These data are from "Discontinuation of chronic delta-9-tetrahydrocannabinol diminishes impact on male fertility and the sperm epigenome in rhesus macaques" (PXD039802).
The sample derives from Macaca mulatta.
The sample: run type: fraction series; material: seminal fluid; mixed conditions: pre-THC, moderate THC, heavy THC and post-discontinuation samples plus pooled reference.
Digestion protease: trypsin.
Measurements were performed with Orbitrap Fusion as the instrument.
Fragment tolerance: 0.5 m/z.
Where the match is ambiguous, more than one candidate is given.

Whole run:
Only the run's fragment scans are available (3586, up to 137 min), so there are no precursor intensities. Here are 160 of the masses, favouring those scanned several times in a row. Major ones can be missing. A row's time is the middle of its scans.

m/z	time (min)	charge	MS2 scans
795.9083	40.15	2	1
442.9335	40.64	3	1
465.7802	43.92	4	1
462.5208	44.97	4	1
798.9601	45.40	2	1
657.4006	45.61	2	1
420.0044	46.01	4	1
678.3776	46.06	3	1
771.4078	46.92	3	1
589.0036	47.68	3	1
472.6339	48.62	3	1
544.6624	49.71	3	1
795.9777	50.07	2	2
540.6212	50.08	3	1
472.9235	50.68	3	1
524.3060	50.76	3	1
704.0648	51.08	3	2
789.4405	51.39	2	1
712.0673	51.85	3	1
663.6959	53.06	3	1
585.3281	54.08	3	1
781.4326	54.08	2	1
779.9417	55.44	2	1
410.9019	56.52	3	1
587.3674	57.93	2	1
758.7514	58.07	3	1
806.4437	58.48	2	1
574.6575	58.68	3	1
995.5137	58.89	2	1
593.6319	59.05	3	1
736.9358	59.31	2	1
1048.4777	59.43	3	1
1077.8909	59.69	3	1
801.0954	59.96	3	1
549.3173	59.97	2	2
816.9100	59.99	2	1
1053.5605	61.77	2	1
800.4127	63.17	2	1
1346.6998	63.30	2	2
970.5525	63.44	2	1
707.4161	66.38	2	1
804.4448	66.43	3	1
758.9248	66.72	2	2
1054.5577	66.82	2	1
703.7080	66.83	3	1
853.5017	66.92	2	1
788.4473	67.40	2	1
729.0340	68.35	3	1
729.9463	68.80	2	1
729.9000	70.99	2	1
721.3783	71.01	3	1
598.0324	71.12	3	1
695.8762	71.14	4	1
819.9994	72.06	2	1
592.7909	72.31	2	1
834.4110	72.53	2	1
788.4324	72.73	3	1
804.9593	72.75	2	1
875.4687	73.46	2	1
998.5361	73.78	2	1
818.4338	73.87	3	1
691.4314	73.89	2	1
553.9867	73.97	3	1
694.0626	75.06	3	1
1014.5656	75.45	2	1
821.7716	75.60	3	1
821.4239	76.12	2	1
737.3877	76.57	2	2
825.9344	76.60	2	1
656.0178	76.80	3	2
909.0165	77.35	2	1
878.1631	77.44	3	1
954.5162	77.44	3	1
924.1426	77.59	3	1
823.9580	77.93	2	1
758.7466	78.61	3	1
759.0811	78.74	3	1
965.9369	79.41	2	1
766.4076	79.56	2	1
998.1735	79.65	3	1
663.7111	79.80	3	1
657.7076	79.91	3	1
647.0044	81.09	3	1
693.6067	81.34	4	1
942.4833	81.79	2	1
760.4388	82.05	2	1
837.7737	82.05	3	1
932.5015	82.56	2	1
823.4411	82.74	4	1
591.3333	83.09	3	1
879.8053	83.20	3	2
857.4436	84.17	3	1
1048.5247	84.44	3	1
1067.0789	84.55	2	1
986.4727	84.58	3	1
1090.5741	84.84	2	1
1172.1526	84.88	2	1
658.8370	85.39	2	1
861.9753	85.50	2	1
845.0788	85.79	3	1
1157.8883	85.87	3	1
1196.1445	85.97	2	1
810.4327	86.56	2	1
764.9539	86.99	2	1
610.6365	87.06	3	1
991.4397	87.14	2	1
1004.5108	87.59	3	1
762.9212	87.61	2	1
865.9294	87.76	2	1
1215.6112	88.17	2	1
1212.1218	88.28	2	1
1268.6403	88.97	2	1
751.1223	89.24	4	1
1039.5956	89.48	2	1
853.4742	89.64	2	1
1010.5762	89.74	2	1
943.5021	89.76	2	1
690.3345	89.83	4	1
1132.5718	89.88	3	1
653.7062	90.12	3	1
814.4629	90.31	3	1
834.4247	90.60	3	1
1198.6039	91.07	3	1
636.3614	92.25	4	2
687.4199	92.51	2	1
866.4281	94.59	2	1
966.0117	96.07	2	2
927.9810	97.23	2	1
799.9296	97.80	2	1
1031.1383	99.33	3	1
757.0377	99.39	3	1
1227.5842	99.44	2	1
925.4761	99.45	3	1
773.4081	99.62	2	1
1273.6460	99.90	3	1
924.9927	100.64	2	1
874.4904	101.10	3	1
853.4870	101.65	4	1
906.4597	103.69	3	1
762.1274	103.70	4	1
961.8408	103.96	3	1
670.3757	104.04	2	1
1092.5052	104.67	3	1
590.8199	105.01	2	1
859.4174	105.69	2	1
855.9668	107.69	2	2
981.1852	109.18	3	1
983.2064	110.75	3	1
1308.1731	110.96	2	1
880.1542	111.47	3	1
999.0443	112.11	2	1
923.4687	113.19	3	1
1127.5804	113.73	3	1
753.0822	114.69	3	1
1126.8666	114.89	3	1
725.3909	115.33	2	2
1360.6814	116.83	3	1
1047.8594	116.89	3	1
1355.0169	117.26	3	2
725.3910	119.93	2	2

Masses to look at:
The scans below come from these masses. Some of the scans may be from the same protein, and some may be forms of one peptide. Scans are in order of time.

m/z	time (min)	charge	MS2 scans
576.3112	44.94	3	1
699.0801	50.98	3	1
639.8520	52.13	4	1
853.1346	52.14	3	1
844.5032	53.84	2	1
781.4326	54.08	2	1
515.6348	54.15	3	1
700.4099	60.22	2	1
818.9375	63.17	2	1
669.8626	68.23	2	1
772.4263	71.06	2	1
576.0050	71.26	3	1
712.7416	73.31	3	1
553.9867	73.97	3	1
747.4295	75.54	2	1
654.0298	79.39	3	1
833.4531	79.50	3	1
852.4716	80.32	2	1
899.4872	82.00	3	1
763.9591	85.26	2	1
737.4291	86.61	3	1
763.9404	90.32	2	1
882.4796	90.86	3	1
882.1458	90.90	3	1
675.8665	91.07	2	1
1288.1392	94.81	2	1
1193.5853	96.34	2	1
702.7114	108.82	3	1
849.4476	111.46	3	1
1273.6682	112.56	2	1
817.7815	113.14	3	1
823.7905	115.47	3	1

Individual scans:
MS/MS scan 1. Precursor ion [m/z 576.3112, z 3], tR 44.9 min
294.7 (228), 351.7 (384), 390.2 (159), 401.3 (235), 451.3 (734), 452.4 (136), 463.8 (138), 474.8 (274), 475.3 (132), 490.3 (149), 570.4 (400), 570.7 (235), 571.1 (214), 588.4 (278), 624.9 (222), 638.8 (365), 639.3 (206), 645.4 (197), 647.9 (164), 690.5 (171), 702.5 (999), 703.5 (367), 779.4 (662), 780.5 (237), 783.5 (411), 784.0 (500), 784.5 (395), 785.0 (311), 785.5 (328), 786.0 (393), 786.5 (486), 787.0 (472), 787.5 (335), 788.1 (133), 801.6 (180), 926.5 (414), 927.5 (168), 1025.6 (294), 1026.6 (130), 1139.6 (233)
Peptide matches: {"[TMTpro]-ANC[Carbamidomethyl]EFVGGHK[TMTpro]": 0.99}
Source protein: Transcobalamin-2 (TCN2, F7G1U8)
Marked peaks: 294.7 y2++; 351.7 y4++; 390.2 b4++; 401.3 y5++; 451.3 y1; 452.4 y1 isotope; 463.8 b5++; 474.8 y6++; 490.3 b2; 588.4 y2; 638.8 b9++; 645.4 y3; 702.5 y4; 703.5 y4 isotope; 779.4 b4; 780.5 b4 isotope; 801.6 y5; 926.5 b5; 927.5 b5 isotope; 1025.6 b6; 1026.6 b6 isotope; 1139.6 b8

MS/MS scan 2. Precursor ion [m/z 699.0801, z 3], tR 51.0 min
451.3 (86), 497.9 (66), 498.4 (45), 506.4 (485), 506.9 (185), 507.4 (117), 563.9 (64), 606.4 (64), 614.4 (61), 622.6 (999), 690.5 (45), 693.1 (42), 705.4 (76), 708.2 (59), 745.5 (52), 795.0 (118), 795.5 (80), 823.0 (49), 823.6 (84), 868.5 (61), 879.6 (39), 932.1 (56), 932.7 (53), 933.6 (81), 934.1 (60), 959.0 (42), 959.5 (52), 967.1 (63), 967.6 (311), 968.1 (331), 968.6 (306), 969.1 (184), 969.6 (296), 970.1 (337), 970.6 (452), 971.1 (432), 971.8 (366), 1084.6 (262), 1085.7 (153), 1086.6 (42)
Peptide matches: {"[TMTpro]-SDVVYTDQK[TMTpro]K[TMTpro]": 0.99}
Source protein: Alpha-1-acid glycoprotein (ORM1, F7H7G9)
Marked peaks: 451.3 y1; 506.4 y3++; 563.9 y4++; 606.4 b3; 614.4 y5++; 705.4 b4; 745.5 y7++; 795.0 y8++; 823.0 b9++; 868.5 b5; 1084.6 b7; 1085.7 b7 isotope

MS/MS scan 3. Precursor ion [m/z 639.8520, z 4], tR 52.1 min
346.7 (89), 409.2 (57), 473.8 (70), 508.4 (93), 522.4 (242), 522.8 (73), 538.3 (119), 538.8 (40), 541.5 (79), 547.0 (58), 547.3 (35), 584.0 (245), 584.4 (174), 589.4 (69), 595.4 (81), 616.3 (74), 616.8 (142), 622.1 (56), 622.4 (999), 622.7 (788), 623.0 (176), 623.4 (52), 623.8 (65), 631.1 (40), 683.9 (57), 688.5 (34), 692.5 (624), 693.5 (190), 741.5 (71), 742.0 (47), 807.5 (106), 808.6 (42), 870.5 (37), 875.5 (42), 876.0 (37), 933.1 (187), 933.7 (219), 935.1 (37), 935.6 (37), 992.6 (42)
Peptide matches: {"[TMTpro]-FHVEEEGK[TMTpro]GQDPSGK[TMTpro]": 0.99}
Source protein: Phosphoglycerate kinase (PGK2, F7H0D2)
Marked peaks: 346.7 y4++; 473.8 b5++; 508.4 y2; 522.4 b8+++; 538.3 b6++; 584.0 b10+++; 589.4 b2; 595.4 y3; 622.4 b11+++; 688.5 b3; 692.5 y4; 693.5 y4 isotope; 741.5 y9++; 807.5 y5; 808.6 y5 isotope; 870.5 y11++; 875.5 b10++; 933.1 b11++; 935.1 y12++; 935.6 y6; 992.6 y7

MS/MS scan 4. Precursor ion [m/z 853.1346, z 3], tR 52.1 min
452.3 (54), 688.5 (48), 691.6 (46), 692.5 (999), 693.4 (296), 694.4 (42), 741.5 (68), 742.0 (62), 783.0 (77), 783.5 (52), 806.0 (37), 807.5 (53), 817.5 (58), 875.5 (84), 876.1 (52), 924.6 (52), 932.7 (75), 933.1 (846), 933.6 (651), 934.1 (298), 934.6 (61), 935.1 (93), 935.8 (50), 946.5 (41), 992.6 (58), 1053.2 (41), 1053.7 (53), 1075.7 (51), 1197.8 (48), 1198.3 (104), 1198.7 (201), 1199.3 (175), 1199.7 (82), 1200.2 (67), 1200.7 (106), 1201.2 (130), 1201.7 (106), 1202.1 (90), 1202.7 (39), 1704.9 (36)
Peptide matches: {"[TMTpro]-FHVEEEGK[TMTpro]GQDPSGK[TMTpro] isolated at M+1": 0.99}
Source protein: Phosphoglycerate kinase (PGK2, F7H0D2)
Marked peaks: 452.3 b1; 688.5 b3; 692.5 y4; 693.4 y4 isotope; 741.5 y9++; 783.0 b8++; 806.0 y10++; 807.5 y5; 817.5 b4; 875.5 b10++; 933.1 b11++; 946.5 b5; 992.6 y7; 1053.2 y14++; 1075.7 b6

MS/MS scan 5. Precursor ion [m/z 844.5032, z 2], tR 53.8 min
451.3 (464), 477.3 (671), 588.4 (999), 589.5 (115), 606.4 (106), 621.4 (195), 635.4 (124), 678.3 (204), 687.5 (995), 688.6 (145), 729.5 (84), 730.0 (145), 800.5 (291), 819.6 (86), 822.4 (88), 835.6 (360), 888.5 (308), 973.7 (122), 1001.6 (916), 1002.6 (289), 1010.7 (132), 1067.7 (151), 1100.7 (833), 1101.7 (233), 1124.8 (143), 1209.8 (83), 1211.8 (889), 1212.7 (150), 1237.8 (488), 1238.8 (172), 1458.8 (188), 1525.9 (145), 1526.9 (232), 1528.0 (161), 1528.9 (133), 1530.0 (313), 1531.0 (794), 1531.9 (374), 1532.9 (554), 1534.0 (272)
Peptide matches: {"[TMTpro]-GDSGGPLIVHK[TMTpro]": 0.99}
Source protein: Complement C2 (C2, F6YJW2)
Marked peaks: 451.3 y1; 477.3 b2; 588.4 y2; 589.5 y2 isotope; 606.4 y9++; 621.4 b4; 678.3 b5; 687.5 y3; 688.6 y3 isotope; 800.5 y4; 835.6 precursor-H2O++; 888.5 b7; 1001.6 b8; 1002.6 b8 isotope; 1010.7 y6; 1067.7 y7; 1100.7 b9; 1101.7 b9 isotope; 1124.8 y8; 1211.8 y9; 1212.7 y9 isotope; 1237.8 b10; 1238.8 b10 isotope

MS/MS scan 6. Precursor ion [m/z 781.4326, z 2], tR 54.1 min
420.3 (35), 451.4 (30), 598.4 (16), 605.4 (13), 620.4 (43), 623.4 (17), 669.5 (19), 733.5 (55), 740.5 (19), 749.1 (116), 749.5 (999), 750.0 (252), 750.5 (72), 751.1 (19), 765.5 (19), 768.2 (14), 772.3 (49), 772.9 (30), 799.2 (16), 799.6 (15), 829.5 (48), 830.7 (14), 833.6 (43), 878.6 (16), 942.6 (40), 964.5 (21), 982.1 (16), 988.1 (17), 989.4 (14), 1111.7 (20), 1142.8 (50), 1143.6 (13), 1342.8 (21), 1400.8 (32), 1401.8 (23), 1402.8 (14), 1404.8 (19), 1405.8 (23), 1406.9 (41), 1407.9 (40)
Peptide matches: {"[TMTpro]-DTVIC[Carbamidomethyl]AM[Oxidation]K[TMTpro]": 0.90}
Source protein: Sperm acrosome membrane-associated protein 3 (EGK_08386, G7NGU9)
Marked peaks: 420.3 b1; 451.4 y1; 598.4 y2; 620.4 b3; 733.5 b4; 829.5 y4; 942.6 y5; 964.5 b6; 1111.7 b7; 1142.8 y7; 1143.6 y7 isotope

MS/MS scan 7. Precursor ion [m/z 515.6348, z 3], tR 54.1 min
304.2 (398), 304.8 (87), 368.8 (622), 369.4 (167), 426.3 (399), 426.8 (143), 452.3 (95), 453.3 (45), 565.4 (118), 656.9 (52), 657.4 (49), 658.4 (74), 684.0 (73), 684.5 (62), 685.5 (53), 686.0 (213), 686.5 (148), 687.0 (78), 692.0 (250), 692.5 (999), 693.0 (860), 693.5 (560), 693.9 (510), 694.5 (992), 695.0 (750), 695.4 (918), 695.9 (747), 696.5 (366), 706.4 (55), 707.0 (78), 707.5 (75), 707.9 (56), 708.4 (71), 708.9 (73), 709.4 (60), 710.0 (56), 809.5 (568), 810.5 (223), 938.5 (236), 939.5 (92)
Peptide matches: {"[TMTpro]-FLEDEK[TMTpro]R": 0.99}
Source protein: Transcobalamin-2 (TCN2, F7G1U8)
Marked peaks: 304.2 y2++; 368.8 y3++; 426.3 y4++; 452.3 b1; 565.4 b2; 686.0 b6++; 694.5 b3; 809.5 b4; 810.5 b4 isotope; 938.5 b5; 939.5 b5 isotope

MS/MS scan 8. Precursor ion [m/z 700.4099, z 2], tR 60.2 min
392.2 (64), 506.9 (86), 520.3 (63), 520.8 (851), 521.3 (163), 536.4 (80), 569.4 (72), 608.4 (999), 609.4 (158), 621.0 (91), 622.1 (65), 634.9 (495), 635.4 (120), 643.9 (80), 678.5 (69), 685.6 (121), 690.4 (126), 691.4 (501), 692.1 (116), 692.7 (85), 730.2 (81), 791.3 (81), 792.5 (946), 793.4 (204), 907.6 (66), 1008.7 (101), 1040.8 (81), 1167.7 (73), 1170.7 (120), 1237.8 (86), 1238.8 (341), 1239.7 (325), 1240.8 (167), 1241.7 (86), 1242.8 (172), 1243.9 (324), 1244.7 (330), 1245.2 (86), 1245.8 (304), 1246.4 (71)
Peptide matches: {"[TMTpro]-STDK[TMTpro]PML": 0.90}
Source protein: Beta-galactosidase (GLB1L3, I0FGL5)
Marked peaks: 392.2 b1; 520.8 b4++; 569.4 b5++; 608.4 b3; 609.4 b3 isotope; 634.9 b6++; 691.4 precursor-H2O++; 792.5 y4; 793.4 y4 isotope; 907.6 y5; 1008.7 y6; 1040.8 b4

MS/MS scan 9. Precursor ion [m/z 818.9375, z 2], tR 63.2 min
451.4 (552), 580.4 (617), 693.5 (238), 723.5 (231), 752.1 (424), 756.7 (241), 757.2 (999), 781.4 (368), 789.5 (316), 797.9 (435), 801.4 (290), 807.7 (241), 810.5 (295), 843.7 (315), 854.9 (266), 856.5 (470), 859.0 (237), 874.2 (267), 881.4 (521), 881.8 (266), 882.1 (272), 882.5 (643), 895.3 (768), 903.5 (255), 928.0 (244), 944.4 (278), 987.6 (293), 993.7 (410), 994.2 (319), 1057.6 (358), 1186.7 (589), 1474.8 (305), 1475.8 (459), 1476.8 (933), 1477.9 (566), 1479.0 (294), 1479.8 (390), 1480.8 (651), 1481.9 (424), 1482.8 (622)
Peptide matches: {"[TMTpro]-GC[Carbamidomethyl]QMYLEK[TMTpro]": 0.99}
Source protein: Aminopeptidase (ENPEP, F7GTW9)
Marked peaks: 451.4 y1; 580.4 y2; 693.5 y3; 781.4 b4; 856.5 y4; 944.4 b5; 987.6 y5; 1057.6 b6; 1186.7 b7

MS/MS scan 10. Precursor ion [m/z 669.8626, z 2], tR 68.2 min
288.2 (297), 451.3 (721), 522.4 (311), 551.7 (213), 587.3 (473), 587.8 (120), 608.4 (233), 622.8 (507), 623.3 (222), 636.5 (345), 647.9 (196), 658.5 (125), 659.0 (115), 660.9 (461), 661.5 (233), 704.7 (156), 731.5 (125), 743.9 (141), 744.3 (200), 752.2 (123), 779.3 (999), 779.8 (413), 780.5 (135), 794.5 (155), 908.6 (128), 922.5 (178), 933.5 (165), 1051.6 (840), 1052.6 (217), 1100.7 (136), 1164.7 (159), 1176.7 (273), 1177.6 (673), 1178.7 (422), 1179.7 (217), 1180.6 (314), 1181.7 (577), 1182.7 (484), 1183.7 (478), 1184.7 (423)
Peptide matches: {"[TMTpro]-TMAWQEIR": 0.99}
Source protein: Complement C2 (C2, F6YJW2)
Marked peaks: 288.2 y2; 608.4 b3; 660.9 precursor-H2O++; 731.5 y5; 794.5 b4; 922.5 b5; 933.5 y7; 1051.6 b6; 1052.6 b6 isotope; 1164.7 b7

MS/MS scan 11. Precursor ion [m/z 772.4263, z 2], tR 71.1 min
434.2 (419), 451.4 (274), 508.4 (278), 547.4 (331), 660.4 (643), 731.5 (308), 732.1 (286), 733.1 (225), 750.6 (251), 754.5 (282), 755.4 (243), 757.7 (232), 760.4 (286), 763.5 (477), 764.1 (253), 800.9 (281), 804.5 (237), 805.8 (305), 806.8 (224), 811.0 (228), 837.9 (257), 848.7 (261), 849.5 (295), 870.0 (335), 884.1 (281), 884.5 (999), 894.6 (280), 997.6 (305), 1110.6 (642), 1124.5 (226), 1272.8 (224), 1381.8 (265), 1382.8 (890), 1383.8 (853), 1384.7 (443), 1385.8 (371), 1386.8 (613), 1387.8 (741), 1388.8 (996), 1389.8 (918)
Peptide matches: {"[TMTpro]-ELIAYSQYPR": 0.99}
Source protein: Iduronate 2-sulfatase (IDS, H9FTX2)
Marked peaks: 434.2 b1; 547.4 b2; 660.4 b3; 731.5 b4; 763.5 precursor-H2O++; 884.5 y7; 894.6 b5; 997.6 y8; 1110.6 y9; 1272.8 b8

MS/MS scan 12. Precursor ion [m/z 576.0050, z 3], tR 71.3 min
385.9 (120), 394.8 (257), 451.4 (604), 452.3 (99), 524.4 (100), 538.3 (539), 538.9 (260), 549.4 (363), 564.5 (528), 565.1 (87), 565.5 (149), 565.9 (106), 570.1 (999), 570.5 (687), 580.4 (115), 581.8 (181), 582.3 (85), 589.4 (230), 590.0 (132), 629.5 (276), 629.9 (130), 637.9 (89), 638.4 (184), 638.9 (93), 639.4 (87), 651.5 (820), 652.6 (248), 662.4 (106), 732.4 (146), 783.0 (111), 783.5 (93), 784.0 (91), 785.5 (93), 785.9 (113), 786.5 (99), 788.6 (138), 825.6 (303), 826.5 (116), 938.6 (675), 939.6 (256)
Peptide matches: {"[TMTpro]-EDLYLHSLK[TMTpro]": 0.99}
Source protein: Transcobalamin-2 (TCN2, F7G1U8)
Marked peaks: 394.8 y4++; 451.4 y1; 452.3 y1 isotope; 538.3 b6++; 549.4 b2; 564.5 y2; 570.1 precursor-H2O+++; 581.8 b7++; 589.4 y7++; 629.5 b8-H2O++; 651.5 y3; 652.6 y3 isotope; 662.4 b3; 788.6 y4; 825.6 b4; 826.5 b4 isotope; 938.6 b5; 939.6 b5 isotope

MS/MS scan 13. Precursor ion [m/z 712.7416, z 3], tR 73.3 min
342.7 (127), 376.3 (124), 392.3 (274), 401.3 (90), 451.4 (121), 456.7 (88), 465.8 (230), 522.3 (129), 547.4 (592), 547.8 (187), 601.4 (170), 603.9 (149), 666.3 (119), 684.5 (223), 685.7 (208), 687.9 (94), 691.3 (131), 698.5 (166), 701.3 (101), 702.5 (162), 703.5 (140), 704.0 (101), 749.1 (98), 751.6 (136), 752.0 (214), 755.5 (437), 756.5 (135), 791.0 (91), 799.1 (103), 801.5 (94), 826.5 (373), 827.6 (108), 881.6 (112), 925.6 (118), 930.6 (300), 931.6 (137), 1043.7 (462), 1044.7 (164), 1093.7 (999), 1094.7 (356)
Peptide matches: {"[TMTpro]-APQTVELPAVAGHTLTAR": 0.99}
Source protein: Multiple epidermal growth factor-like domains protein 8 (MEGF8, A0A1D5Q5S1)
Marked peaks: 376.3 b1; 547.4 y11++; 601.4 b3; 603.9 y12++; 684.5 b4-H2O; 691.3 b11++; 698.5 y6; 702.5 b4; 755.5 y7; 756.5 y7 isotope; 801.5 b5; 826.5 y8; 827.6 y8 isotope; 925.6 y9; 930.6 b6; 931.6 b6 isotope; 1043.7 b7; 1044.7 b7 isotope; 1093.7 y11; 1094.7 y11 isotope

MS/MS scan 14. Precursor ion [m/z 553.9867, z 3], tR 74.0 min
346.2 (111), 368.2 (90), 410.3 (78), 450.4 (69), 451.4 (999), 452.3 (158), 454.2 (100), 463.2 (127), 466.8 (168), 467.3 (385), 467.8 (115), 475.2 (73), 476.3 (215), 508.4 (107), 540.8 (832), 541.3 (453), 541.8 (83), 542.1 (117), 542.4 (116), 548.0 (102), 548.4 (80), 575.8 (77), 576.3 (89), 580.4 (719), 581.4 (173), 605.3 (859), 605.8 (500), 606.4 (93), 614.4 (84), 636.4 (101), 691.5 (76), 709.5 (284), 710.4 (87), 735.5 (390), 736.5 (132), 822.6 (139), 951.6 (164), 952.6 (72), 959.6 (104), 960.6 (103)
Peptide matches: {"[TMTpro]-ALFVSEEEK[TMTpro]": 0.99}
Source protein: Complement C2 (C2, F6YJW2)
Marked peaks: 368.2 b4++; 451.4 y1; 452.3 y1 isotope; 454.2 y5-H2O++; 463.2 y5++; 467.3 b6-H2O++; 476.3 b6++; 540.8 b7++; 548.0 precursor-H2O+++; 580.4 y2; 581.4 y2 isotope; 605.3 b8++; 636.4 b3; 691.5 y3-H2O; 709.5 y3; 710.4 y3 isotope; 735.5 b4; 736.5 b4 isotope; 822.6 b5; 951.6 b6; 952.6 b6 isotope

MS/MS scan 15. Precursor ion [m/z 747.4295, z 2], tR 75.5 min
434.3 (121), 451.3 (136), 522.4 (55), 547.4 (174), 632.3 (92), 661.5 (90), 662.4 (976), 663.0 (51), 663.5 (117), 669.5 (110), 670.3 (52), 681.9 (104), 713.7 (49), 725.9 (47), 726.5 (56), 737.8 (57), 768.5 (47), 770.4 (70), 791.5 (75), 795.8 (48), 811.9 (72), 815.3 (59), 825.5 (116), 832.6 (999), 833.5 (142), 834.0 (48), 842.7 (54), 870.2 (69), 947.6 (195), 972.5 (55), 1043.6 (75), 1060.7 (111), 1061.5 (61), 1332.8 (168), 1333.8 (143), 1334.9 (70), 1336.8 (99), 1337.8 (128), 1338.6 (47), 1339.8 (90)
Peptide matches: {"[TMTpro]-ELDYFAK[TMTpro]": 0.99}
Source protein: Phosphoglycerate kinase (PGK2, F7H0D2)
Marked peaks: 434.3 b1; 451.3 y1; 522.4 y2; 547.4 b2; 662.4 b3; 669.5 y3; 670.3 y3 isotope; 825.5 b4; 832.6 y4; 833.5 y4 isotope; 947.6 y5; 972.5 b5; 1060.7 y6; 1061.5 y6 isotope

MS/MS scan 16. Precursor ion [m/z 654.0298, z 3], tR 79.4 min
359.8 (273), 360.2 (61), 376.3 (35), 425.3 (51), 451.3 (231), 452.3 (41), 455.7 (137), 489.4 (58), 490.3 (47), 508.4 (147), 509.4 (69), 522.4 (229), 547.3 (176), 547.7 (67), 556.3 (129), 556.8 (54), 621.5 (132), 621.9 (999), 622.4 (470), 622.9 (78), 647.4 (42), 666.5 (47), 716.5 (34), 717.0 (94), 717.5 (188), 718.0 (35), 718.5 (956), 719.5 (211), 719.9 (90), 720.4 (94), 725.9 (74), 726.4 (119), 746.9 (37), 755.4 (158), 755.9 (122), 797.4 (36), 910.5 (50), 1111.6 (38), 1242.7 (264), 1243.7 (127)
Peptide matches: {"[TMTpro]-EYEALSNMPVAK[TMTpro]": 0.99}
Source protein: Aminopeptidase (ENPEP, F7GTW9)
Marked peaks: 359.8 y4++; 425.3 y5++; 451.3 y1; 452.3 y1 isotope; 455.7 b5++; 522.4 y2; 547.3 b7-H2O++; 556.3 b7++; 621.5 y3; 621.9 b8++; 718.5 y4; 719.5 y4 isotope; 719.9 b10++; 726.4 b3; 797.4 b4; 910.5 b5; 1111.6 b7; 1242.7 b8; 1243.7 b8 isotope

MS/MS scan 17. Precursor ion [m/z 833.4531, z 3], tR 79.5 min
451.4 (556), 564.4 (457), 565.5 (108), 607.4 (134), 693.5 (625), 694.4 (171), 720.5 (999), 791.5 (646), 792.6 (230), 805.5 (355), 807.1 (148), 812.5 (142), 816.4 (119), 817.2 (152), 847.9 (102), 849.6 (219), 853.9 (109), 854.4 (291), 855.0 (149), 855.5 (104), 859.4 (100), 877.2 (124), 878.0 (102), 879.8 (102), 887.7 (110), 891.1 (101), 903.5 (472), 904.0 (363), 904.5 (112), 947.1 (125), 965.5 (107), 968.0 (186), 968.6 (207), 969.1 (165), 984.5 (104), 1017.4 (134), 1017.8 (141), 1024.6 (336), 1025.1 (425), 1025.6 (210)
Peptide matches: {"[TMTpro]-LSSAQPQGSC[Carbamidomethyl]SLEGVEIK[TMTpro]": 0.90}
Source protein: Complement C2 (C2, F6YJW2)
Marked peaks: 451.4 y1; 564.4 y2; 565.5 y2 isotope; 693.5 y3; 694.4 y3 isotope; 791.5 b5; 849.6 y5; 853.9 b14++; 903.5 b15++; 968.0 b16++; 1024.6 b17++

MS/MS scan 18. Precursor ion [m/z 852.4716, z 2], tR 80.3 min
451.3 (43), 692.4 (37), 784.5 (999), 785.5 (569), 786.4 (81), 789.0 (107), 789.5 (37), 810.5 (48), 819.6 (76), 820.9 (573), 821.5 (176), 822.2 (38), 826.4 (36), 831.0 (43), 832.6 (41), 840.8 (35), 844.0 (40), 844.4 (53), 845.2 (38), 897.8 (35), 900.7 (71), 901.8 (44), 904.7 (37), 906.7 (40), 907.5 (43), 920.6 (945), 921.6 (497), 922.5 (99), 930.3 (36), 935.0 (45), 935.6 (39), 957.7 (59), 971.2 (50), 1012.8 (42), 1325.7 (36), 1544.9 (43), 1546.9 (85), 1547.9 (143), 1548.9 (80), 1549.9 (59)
Peptide matches: {"[TMTpro]-GTTQIDPNWVIR": 0.60}
Source protein: Thrombospondin-2 (THBS2, A0A5F8A6G6), if the peptide is right
Marked peaks: 692.4 b4; 784.5 y6; 785.5 y6 isotope; 920.6 b6; 921.6 b6 isotope; 1325.7 y11-NH3

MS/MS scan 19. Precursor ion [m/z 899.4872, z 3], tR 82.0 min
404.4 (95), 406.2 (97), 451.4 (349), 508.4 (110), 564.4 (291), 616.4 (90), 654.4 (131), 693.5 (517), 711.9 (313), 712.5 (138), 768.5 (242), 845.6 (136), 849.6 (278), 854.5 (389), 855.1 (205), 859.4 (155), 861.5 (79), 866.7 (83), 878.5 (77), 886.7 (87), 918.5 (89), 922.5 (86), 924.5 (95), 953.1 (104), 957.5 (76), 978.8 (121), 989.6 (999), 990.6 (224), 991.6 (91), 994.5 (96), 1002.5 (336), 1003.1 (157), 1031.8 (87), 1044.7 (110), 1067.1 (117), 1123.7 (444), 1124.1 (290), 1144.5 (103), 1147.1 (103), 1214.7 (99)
Compared with scan 17, the neutral mass is about 198.10 Da heavier. Recurring here: that scan's y1, y2, y3 and y5. Shifted by that mass, divided by the ion's charge: scan 17's b5 to 989.6 (b7 here), b14++ to 953.1 (b16++ here), b15++ to 1002.5 (b17++ here), b16++ to 1067.1 (b18++ here), b17++ to 1123.7 (b19++ here).
Peptide matches: {"[TMTpro]-TPLSSAQPQGSC[Carbamidomethyl]SLEGVEIK[TMTpro]": 0.99}
Source protein: Complement C2 (C2, F6YJW2)
Marked peaks: 406.2 b1; 451.4 y1; 564.4 y2; 616.4 b3; 693.5 y3; 845.6 y13-H2O++; 849.6 y5; 854.5 y13++; 861.5 b6; 918.5 y14++; 924.5 b15++; 953.1 b16++; 989.6 b7; 990.6 b7 isotope; 1002.5 b17++; 1067.1 b18++; 1123.7 b19++; 1214.7 b9

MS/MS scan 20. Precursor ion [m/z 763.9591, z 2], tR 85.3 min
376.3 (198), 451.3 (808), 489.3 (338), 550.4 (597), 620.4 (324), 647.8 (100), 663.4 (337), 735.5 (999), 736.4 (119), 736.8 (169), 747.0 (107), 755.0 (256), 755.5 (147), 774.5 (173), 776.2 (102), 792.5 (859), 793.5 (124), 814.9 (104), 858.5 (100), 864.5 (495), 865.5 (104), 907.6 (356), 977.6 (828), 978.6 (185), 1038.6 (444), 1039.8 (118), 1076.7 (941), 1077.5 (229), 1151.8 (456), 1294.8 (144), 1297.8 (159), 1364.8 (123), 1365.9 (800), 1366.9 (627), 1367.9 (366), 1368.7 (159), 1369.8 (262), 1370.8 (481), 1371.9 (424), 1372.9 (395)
Peptide matches: {"[TMTpro]-ALMDEIVK[TMTpro]": 0.99}
Source protein: Phosphoglycerate kinase (PGK2, F7H0D2)
Marked peaks: 376.3 b1; 451.3 y1; 489.3 b2; 550.4 y2; 620.4 b3; 663.4 y3; 735.5 b4; 736.4 b4 isotope; 755.0 precursor-H2O++; 774.5 y4-H2O; 792.5 y4; 793.5 y4 isotope; 864.5 b5; 865.5 b5 isotope; 907.6 y5; 977.6 b6; 978.6 b6 isotope; 1038.6 y6; 1039.8 y6 isotope; 1076.7 b7; 1077.5 b7 isotope; 1151.8 y7

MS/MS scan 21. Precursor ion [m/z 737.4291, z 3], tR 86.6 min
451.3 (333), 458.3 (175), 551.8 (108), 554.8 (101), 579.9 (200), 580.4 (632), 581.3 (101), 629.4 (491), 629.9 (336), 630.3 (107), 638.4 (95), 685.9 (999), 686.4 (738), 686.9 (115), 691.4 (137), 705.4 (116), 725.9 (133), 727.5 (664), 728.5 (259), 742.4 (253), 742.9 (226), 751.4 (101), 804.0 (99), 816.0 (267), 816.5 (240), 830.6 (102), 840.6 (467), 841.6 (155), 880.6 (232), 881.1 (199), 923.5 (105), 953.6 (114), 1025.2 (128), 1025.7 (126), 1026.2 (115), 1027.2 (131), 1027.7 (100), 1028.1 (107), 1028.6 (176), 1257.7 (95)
Peptide matches: {"[TMTpro]-LRPEDNEVILFEK[TMTpro]": 0.99}
Source protein: Beta-galactosidase (GLB1L3, I0FGL5)
Marked peaks: 451.3 y1; 458.3 b5++; 579.9 b7++; 580.4 y2; 581.3 y2 isotope; 629.4 b8++; 685.9 b9++; 727.5 y3; 728.5 y3 isotope; 742.4 b10++; 816.0 b11++; 840.6 y4; 841.6 y4 isotope; 880.6 b12++; 953.6 y5; 1257.7 b8

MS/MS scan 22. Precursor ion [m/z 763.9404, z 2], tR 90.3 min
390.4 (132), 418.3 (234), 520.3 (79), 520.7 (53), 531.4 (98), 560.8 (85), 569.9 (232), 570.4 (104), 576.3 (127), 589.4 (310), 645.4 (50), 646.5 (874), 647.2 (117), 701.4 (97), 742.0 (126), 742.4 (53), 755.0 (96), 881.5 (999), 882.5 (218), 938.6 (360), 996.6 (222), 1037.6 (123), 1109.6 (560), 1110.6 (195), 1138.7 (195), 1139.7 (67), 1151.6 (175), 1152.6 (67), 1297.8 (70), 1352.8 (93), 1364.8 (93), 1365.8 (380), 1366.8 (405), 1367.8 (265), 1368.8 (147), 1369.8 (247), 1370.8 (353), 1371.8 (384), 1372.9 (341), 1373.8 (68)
Peptide matches: {"[TMTpro]-ILDYEVTLTR": 0.99}
Source protein: Interleukin-6 receptor subunit beta (IL6ST, F7FXB6)
Marked peaks: 390.4 a1; 418.3 b1; 531.4 b2; 589.4 y5; 646.5 b3; 701.4 y6-NH3; 755.0 precursor-H2O++; 881.5 y7; 882.5 y7 isotope; 938.6 b5; 996.6 y8; 1037.6 b6; 1109.6 y9; 1110.6 y9 isotope; 1138.7 b7; 1139.7 b7 isotope; 1352.8 b9

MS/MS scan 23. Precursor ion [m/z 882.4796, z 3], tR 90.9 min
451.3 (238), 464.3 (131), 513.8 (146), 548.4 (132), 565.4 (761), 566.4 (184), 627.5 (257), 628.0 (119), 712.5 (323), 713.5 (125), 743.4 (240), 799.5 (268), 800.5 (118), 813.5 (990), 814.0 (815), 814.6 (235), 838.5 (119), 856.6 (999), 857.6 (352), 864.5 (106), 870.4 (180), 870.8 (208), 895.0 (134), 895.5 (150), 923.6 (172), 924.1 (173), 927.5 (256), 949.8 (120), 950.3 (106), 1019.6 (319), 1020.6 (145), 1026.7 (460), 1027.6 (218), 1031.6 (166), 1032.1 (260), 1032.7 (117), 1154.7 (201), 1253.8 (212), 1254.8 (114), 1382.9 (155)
Peptide matches: {"[TMTpro]-QGGPVIAVQVENEYGSFNK[TMTpro] isolated at M+1": 0.90, "[TMTpro]-QGGPVIAVQVENEYGSFN[Deamidated]K[TMTpro]": 0.05}
Source protein: Beta-galactosidase (GLB1L3, I0FGL5)
Marked peaks under the best match: 451.3 y1; 513.8 b8++; 548.4 y2-NH3; 565.4 y2; 566.4 y2 isotope; 627.5 b10++ or b4-NH3; 712.5 y3; 713.5 y3 isotope; 743.4 b5; 799.5 y4; 800.5 y4 isotope; 813.5 b13++; 838.5 y5-H2O or b6-H2O; 856.6 y5 or b6; 895.0 y13++ or b14++; 923.6 b15++; 927.5 b7; 1019.6 y6; 1020.6 y6 isotope; 1026.7 b8; 1027.6 b8 isotope; 1031.6 b17-H2O++; 1154.7 b9; 1253.8 b10; 1254.8 b10 isotope; 1382.9 b11

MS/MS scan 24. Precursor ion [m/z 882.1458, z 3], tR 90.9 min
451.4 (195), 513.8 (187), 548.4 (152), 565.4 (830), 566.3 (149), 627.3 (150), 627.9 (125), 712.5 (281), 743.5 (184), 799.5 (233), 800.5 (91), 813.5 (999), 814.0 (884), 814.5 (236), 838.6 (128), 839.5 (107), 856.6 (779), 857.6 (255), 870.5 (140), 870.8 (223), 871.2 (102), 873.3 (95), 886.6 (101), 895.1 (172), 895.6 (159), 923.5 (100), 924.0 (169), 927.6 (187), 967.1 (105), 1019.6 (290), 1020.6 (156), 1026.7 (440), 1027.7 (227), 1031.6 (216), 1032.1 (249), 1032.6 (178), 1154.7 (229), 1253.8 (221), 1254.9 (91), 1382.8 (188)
Peptide matches: {"[TMTpro]-QGGPVIAVQVENEYGSFNK[TMTpro]": 0.99}
Source protein: Beta-galactosidase (GLB1L3, I0FGL5)
Marked peaks: 451.4 y1; 548.4 y2-NH3; 565.4 y2; 566.3 y2 isotope; 627.3 b4-NH3 or b10++; 712.5 y3; 743.5 b5; 799.5 y4; 800.5 y4 isotope; 813.5 b13++; 838.6 b6-H2O or y5-H2O; 856.6 y5 or b6; 895.1 y13++ or b14++; 923.5 b15++; 927.6 b7; 967.1 b16++; 1019.6 y6; 1020.6 y6 isotope; 1026.7 b8; 1027.7 b8 isotope; 1031.6 b17-H2O++; 1154.7 b9; 1253.8 b10; 1254.9 b10 isotope; 1382.8 b11

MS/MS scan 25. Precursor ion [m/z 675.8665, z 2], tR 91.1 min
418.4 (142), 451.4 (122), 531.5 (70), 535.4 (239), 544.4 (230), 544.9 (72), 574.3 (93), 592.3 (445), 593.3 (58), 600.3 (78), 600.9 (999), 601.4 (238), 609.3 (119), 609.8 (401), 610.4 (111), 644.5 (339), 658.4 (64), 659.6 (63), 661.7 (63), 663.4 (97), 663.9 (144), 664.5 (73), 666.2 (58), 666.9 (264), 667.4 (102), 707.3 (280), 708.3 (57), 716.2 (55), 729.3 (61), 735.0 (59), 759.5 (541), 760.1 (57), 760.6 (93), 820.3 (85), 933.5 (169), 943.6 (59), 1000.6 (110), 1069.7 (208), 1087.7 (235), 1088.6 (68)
Peptide matches: {"[TMTpro]-IILDPSGSMN": 0.99}
Source protein: Complement C2 (C2, F6YJW2)
Marked peaks: 418.4 b1; 531.5 b2; 574.3 y6-H2O; 592.3 y6; 593.3 y6 isotope; 644.5 b3; 666.9 precursor-H2O++; 707.3 y7; 708.3 y7 isotope; 759.5 b4; 820.3 y8; 933.5 y9; 943.6 b6; 1000.6 b7; 1069.7 b8-H2O; 1087.7 b8; 1088.6 b8 isotope

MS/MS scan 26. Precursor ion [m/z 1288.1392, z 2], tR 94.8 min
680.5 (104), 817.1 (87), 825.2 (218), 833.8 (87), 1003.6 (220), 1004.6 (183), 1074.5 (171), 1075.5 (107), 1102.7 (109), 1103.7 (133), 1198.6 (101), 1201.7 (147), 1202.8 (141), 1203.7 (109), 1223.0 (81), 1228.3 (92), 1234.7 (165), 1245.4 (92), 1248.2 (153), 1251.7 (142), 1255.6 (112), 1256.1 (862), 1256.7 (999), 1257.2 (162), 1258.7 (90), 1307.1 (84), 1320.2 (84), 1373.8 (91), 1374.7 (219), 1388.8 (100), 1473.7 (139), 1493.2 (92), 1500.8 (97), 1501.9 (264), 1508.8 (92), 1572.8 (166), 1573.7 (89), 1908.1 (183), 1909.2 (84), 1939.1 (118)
Peptide matches: no reliable match

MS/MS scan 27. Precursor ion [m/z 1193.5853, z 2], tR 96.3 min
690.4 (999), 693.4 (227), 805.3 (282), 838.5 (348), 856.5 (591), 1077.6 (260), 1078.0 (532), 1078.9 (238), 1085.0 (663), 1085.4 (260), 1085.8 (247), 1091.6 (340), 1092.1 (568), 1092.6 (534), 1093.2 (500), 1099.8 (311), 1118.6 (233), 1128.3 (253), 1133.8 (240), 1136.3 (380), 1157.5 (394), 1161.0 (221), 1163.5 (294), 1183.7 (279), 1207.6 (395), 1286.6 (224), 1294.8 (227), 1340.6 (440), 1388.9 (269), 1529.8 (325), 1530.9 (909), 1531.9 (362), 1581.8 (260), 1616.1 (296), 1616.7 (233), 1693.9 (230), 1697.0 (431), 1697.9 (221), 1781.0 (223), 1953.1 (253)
Peptide matches: {"[TMTpro]-EATSYPNLC[Carbamidomethyl]LQN[Deamidated]SEWLR": 0.90}
Source protein: Carboxylic ester hydrolase (CES5A, F7AIM4)
Marked peaks: 690.4 y5; 693.4 b4; 805.3 y6; 838.5 b5-H2O; 856.5 b5; 1163.5 b8-NH3; 1340.6 b9; 1530.9 y12; 1531.9 y12 isotope; 1581.8 b11; 1693.9 y13; 1697.0 b12; 1697.9 b12 isotope; 1781.0 y14; 1953.1 y16

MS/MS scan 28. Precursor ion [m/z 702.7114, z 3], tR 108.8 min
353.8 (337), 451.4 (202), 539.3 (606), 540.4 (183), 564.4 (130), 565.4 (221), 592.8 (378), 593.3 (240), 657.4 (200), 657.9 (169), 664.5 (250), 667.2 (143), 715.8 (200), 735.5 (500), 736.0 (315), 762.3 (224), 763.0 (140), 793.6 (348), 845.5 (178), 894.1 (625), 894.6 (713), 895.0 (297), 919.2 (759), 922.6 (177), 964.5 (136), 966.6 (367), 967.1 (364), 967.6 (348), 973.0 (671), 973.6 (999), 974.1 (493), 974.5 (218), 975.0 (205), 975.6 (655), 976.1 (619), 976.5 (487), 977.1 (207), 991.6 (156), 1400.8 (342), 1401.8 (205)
Peptide matches: {"[TMTpro]-IFVEESIYDEFVRR": 0.90}
Source protein: aldehyde dehydrogenase (NAD(+)) (ALDH1A1, A0A5F7ZL92)
Marked peaks: 353.8 y5++; 565.4 b2; 592.8 y9++; 657.4 y10++; 664.5 b3; 793.6 b4; 922.6 b5; 966.6 b13++; 991.6 b6-H2O; 1400.8 b9; 1401.8 b9 isotope

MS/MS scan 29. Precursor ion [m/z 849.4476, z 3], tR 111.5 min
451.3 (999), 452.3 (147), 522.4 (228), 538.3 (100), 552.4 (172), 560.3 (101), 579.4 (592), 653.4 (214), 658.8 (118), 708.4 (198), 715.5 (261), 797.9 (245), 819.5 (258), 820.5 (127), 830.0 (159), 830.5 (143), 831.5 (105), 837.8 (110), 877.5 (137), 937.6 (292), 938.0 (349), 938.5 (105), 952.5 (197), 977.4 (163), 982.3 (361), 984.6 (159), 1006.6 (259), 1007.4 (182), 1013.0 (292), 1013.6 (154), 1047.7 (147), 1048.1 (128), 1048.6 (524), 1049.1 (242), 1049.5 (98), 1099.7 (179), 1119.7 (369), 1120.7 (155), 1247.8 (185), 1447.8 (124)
Peptide matches: {"[TMTpro]-VLN[Deamidated]NMEIGASLFDEEGAK[TMTpro]": 0.50, "[TMTpro]-VLNN[Deamidated]MEIGASLFDEEGAK[TMTpro]": 0.45}
Source protein: Phosphoglycerate kinase (PGK2, F7H0D2)
Marked peaks under the best match: 451.3 y1; 452.3 y1 isotope; 522.4 y2; 560.3 b7++; 579.4 y3; 658.8 b10-H2O++; 708.4 y4; 715.5 b11-H2O++; 797.9 b12++; 819.5 y5-H2O; 877.5 b5; 952.5 y6; 984.6 b15++; 1006.6 b6 or y16-H2O++; 1013.0 b16++; 1048.6 b17++; 1099.7 y7; 1119.7 b7; 1120.7 b7 isotope; 1247.8 b9; 1447.8 b11

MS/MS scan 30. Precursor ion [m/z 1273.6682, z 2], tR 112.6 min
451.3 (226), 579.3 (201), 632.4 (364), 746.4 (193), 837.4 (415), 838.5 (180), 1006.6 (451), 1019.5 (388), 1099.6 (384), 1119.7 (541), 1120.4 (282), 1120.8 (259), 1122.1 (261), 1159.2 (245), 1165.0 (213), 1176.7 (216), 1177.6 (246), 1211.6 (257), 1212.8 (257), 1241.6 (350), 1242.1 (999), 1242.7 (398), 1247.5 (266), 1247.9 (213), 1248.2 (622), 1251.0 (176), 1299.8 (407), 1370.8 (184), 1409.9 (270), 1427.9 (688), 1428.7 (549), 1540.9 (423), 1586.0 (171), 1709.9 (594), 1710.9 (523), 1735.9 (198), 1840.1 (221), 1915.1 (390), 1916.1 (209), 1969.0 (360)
Peptide matches: {"[TMTpro]-VLN[Deamidated]NMEIGASLFDEEGAK[TMTpro]": 0.85, "[TMTpro]-VLNN[Deamidated]MEIGASLFDEEGAK[TMTpro]": 0.10}
Source protein: Phosphoglycerate kinase (PGK2, F7H0D2)
Marked peaks under the best match: 451.3 y1; 579.3 y3; 632.4 b3; 746.4 b4; 837.4 y5; 838.5 y5 isotope; 1006.6 b6; 1099.6 y7; 1119.7 b7; 1176.7 b8; 1212.8 y8; 1299.8 y9; 1370.8 y10; 1409.9 y11-H2O; 1427.9 y11; 1428.7 y11 isotope; 1540.9 y12; 1709.9 b13; 1710.9 b13 isotope; 1915.1 y15; 1916.1 y15 isotope

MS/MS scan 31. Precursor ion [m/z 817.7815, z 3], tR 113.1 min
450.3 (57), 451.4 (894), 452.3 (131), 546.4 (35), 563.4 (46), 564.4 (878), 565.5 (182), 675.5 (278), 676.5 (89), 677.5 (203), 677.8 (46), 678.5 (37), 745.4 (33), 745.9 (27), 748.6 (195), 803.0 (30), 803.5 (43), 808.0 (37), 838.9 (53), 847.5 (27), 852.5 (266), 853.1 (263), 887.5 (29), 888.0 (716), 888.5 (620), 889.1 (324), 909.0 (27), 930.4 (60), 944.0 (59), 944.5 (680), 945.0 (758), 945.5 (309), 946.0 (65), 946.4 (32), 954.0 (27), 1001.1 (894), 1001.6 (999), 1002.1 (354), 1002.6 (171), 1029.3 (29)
Peptide matches: {"[TMTpro]-EAGIPEFYDYDVALIK[TMTpro]": 0.99}
Source protein: Complement C2 (C2, F6YJW2)
Marked peaks: 451.4 y1; 452.3 y1 isotope; 546.4 y2-H2O; 563.4 y7++; 564.4 y2; 565.5 y2 isotope; 675.5 b4; 676.5 b4 isotope; 677.5 y3; 745.4 b10++; 748.6 y4; 803.0 b11++; 847.5 y5; 852.5 b12++; 888.0 b13++; 944.5 b14++; 1001.1 b15++

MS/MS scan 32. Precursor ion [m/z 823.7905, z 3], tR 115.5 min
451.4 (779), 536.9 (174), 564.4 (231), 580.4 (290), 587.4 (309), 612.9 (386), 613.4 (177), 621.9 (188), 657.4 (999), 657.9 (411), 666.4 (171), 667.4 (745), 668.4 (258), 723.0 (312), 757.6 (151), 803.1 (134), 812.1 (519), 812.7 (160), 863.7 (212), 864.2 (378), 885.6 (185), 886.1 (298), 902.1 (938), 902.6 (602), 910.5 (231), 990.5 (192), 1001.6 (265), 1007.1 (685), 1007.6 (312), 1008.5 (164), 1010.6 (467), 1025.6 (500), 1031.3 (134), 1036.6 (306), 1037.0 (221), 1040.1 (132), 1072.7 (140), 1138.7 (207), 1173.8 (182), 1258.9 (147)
Peptide matches: {"[TMTpro]-ILLLDEATSALDNESEK[TMTpro]": 0.99}
Source protein: ATP-binding cassette sub-family B member 5 (ABCB5, F7CIT5)
Marked peaks: 451.4 y1; 536.9 b7++; 580.4 y2; 587.4 b8++; 621.9 b9-H2O++; 657.4 b10-H2O++; 666.4 b10++; 667.4 y3; 668.4 y3 isotope; 723.0 b11++; 757.6 b4; 902.1 b14++; 910.5 y5; 1001.6 b6; 1025.6 y6; 1072.7 b7; 1138.7 y7; 1173.8 b8

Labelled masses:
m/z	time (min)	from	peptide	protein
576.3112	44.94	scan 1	[TMTpro]-ANC[Carbamidomethyl]EFVGGHK[TMTpro]	TCN2
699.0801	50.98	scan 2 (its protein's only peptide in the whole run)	[TMTpro]-SDVVYTDQK[TMTpro]K[TMTpro]	ORM1 (rests on one peptide)
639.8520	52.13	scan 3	[TMTpro]-FHVEEEGK[TMTpro]GQDPSGK[TMTpro]	PGK2
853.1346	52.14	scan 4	[TMTpro]-FHVEEEGK[TMTpro]GQDPSGK[TMTpro] isolated at M+1	PGK2
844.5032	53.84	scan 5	[TMTpro]-GDSGGPLIVHK[TMTpro]	Complement C2 (F6YJW2)
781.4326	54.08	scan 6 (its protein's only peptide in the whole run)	[TMTpro]-DTVIC[Carbamidomethyl]AM[Oxidation]K[TMTpro]	Sperm acrosome membrane-associated protein 3 (G7NGU9) (rests on one peptide)
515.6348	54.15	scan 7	[TMTpro]-FLEDEK[TMTpro]R	TCN2
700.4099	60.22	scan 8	[TMTpro]-STDK[TMTpro]PML	GLB1L3
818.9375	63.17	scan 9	[TMTpro]-GC[Carbamidomethyl]QMYLEK[TMTpro]	ENPEP
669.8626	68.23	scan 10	[TMTpro]-TMAWQEIR	Complement C2 (F6YJW2)
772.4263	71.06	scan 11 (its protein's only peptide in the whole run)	[TMTpro]-ELIAYSQYPR	IDS (rests on one peptide)
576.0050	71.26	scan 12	[TMTpro]-EDLYLHSLK[TMTpro]	TCN2
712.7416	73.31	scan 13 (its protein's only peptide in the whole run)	[TMTpro]-APQTVELPAVAGHTLTAR	MEGF8 (rests on one peptide)
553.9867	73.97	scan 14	[TMTpro]-ALFVSEEEK[TMTpro]	Complement C2 (F6YJW2)
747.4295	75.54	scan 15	[TMTpro]-ELDYFAK[TMTpro]	PGK2
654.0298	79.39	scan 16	[TMTpro]-EYEALSNMPVAK[TMTpro]	ENPEP
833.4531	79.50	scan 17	[TMTpro]-LSSAQPQGSC[Carbamidomethyl]SLEGVEIK[TMTpro]	Complement C2 (F6YJW2)
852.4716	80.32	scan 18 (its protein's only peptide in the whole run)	[TMTpro]-GTTQIDPNWVIR (uncertain)	THBS2, if the peptide is right (rests on one peptide)
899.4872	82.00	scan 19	[TMTpro]-TPLSSAQPQGSC[Carbamidomethyl]SLEGVEIK[TMTpro]	Complement C2 (F6YJW2)
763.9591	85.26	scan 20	[TMTpro]-ALMDEIVK[TMTpro]	PGK2
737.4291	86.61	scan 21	[TMTpro]-LRPEDNEVILFEK[TMTpro]	GLB1L3
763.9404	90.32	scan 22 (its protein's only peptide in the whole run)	[TMTpro]-ILDYEVTLTR	IL6ST (rests on one peptide)
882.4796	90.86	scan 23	[TMTpro]-QGGPVIAVQVENEYGSFNK[TMTpro] isolated at M+1	GLB1L3
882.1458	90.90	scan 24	[TMTpro]-QGGPVIAVQVENEYGSFNK[TMTpro]	GLB1L3
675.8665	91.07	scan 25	[TMTpro]-IILDPSGSMN	Complement C2 (F6YJW2)
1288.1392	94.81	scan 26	unassigned	-
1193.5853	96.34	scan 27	[TMTpro]-EATSYPNLC[Carbamidomethyl]LQN[Deamidated]SEWLR	CES5A
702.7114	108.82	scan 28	[TMTpro]-IFVEESIYDEFVRR	ALDH1A1
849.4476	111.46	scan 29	[TMTpro]-VLN[Deamidated]NMEIGASLFDEEGAK[TMTpro] (site uncertain)	PGK2
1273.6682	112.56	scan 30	[TMTpro]-VLN[Deamidated]NMEIGASLFDEEGAK[TMTpro] (site uncertain)	PGK2
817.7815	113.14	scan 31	[TMTpro]-EAGIPEFYDYDVALIK[TMTpro]	Complement C2 (F6YJW2)
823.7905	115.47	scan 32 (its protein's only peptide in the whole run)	[TMTpro]-ILLLDEATSALDNESEK[TMTpro]	ABCB5 (rests on one peptide)

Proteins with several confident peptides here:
- Scans 1, 7 and 12: 3 peptides of Transcobalamin-2 (TCN2, F7G1U8). These scans cover residues 69-77, 114-123 and 134-140 of its 427 residues.
- Scans 3, 4, 15, 20, 29 and 30: 4 peptides of Phosphoglycerate kinase (PGK2, F7H0D2). These scans cover residues 104-118, 173-179, 227-244 and 334-341 of its 377 residues.
- Scans 5, 10, 14, 17, 19, 25 and 31: 7 peptides of Complement C2 (C2, F6YJW2). These scans cover residues 208-215, 528-547, 763-772, 1067-1082, 1131-1139 and 1198-1208 of its 1265 residues.
- Scans 8, 21, 23 and 24: 3 peptides of Beta-galactosidase (GLB1L3, I0FGL5). These scans cover residues 215-233, 626-638 and 647-653 of its 653 residues.
- Scans 9 and 16: 2 peptides of Aminopeptidase (ENPEP, F7GTW9). These scans cover residues 252-263 and 501-508 of its 957 residues.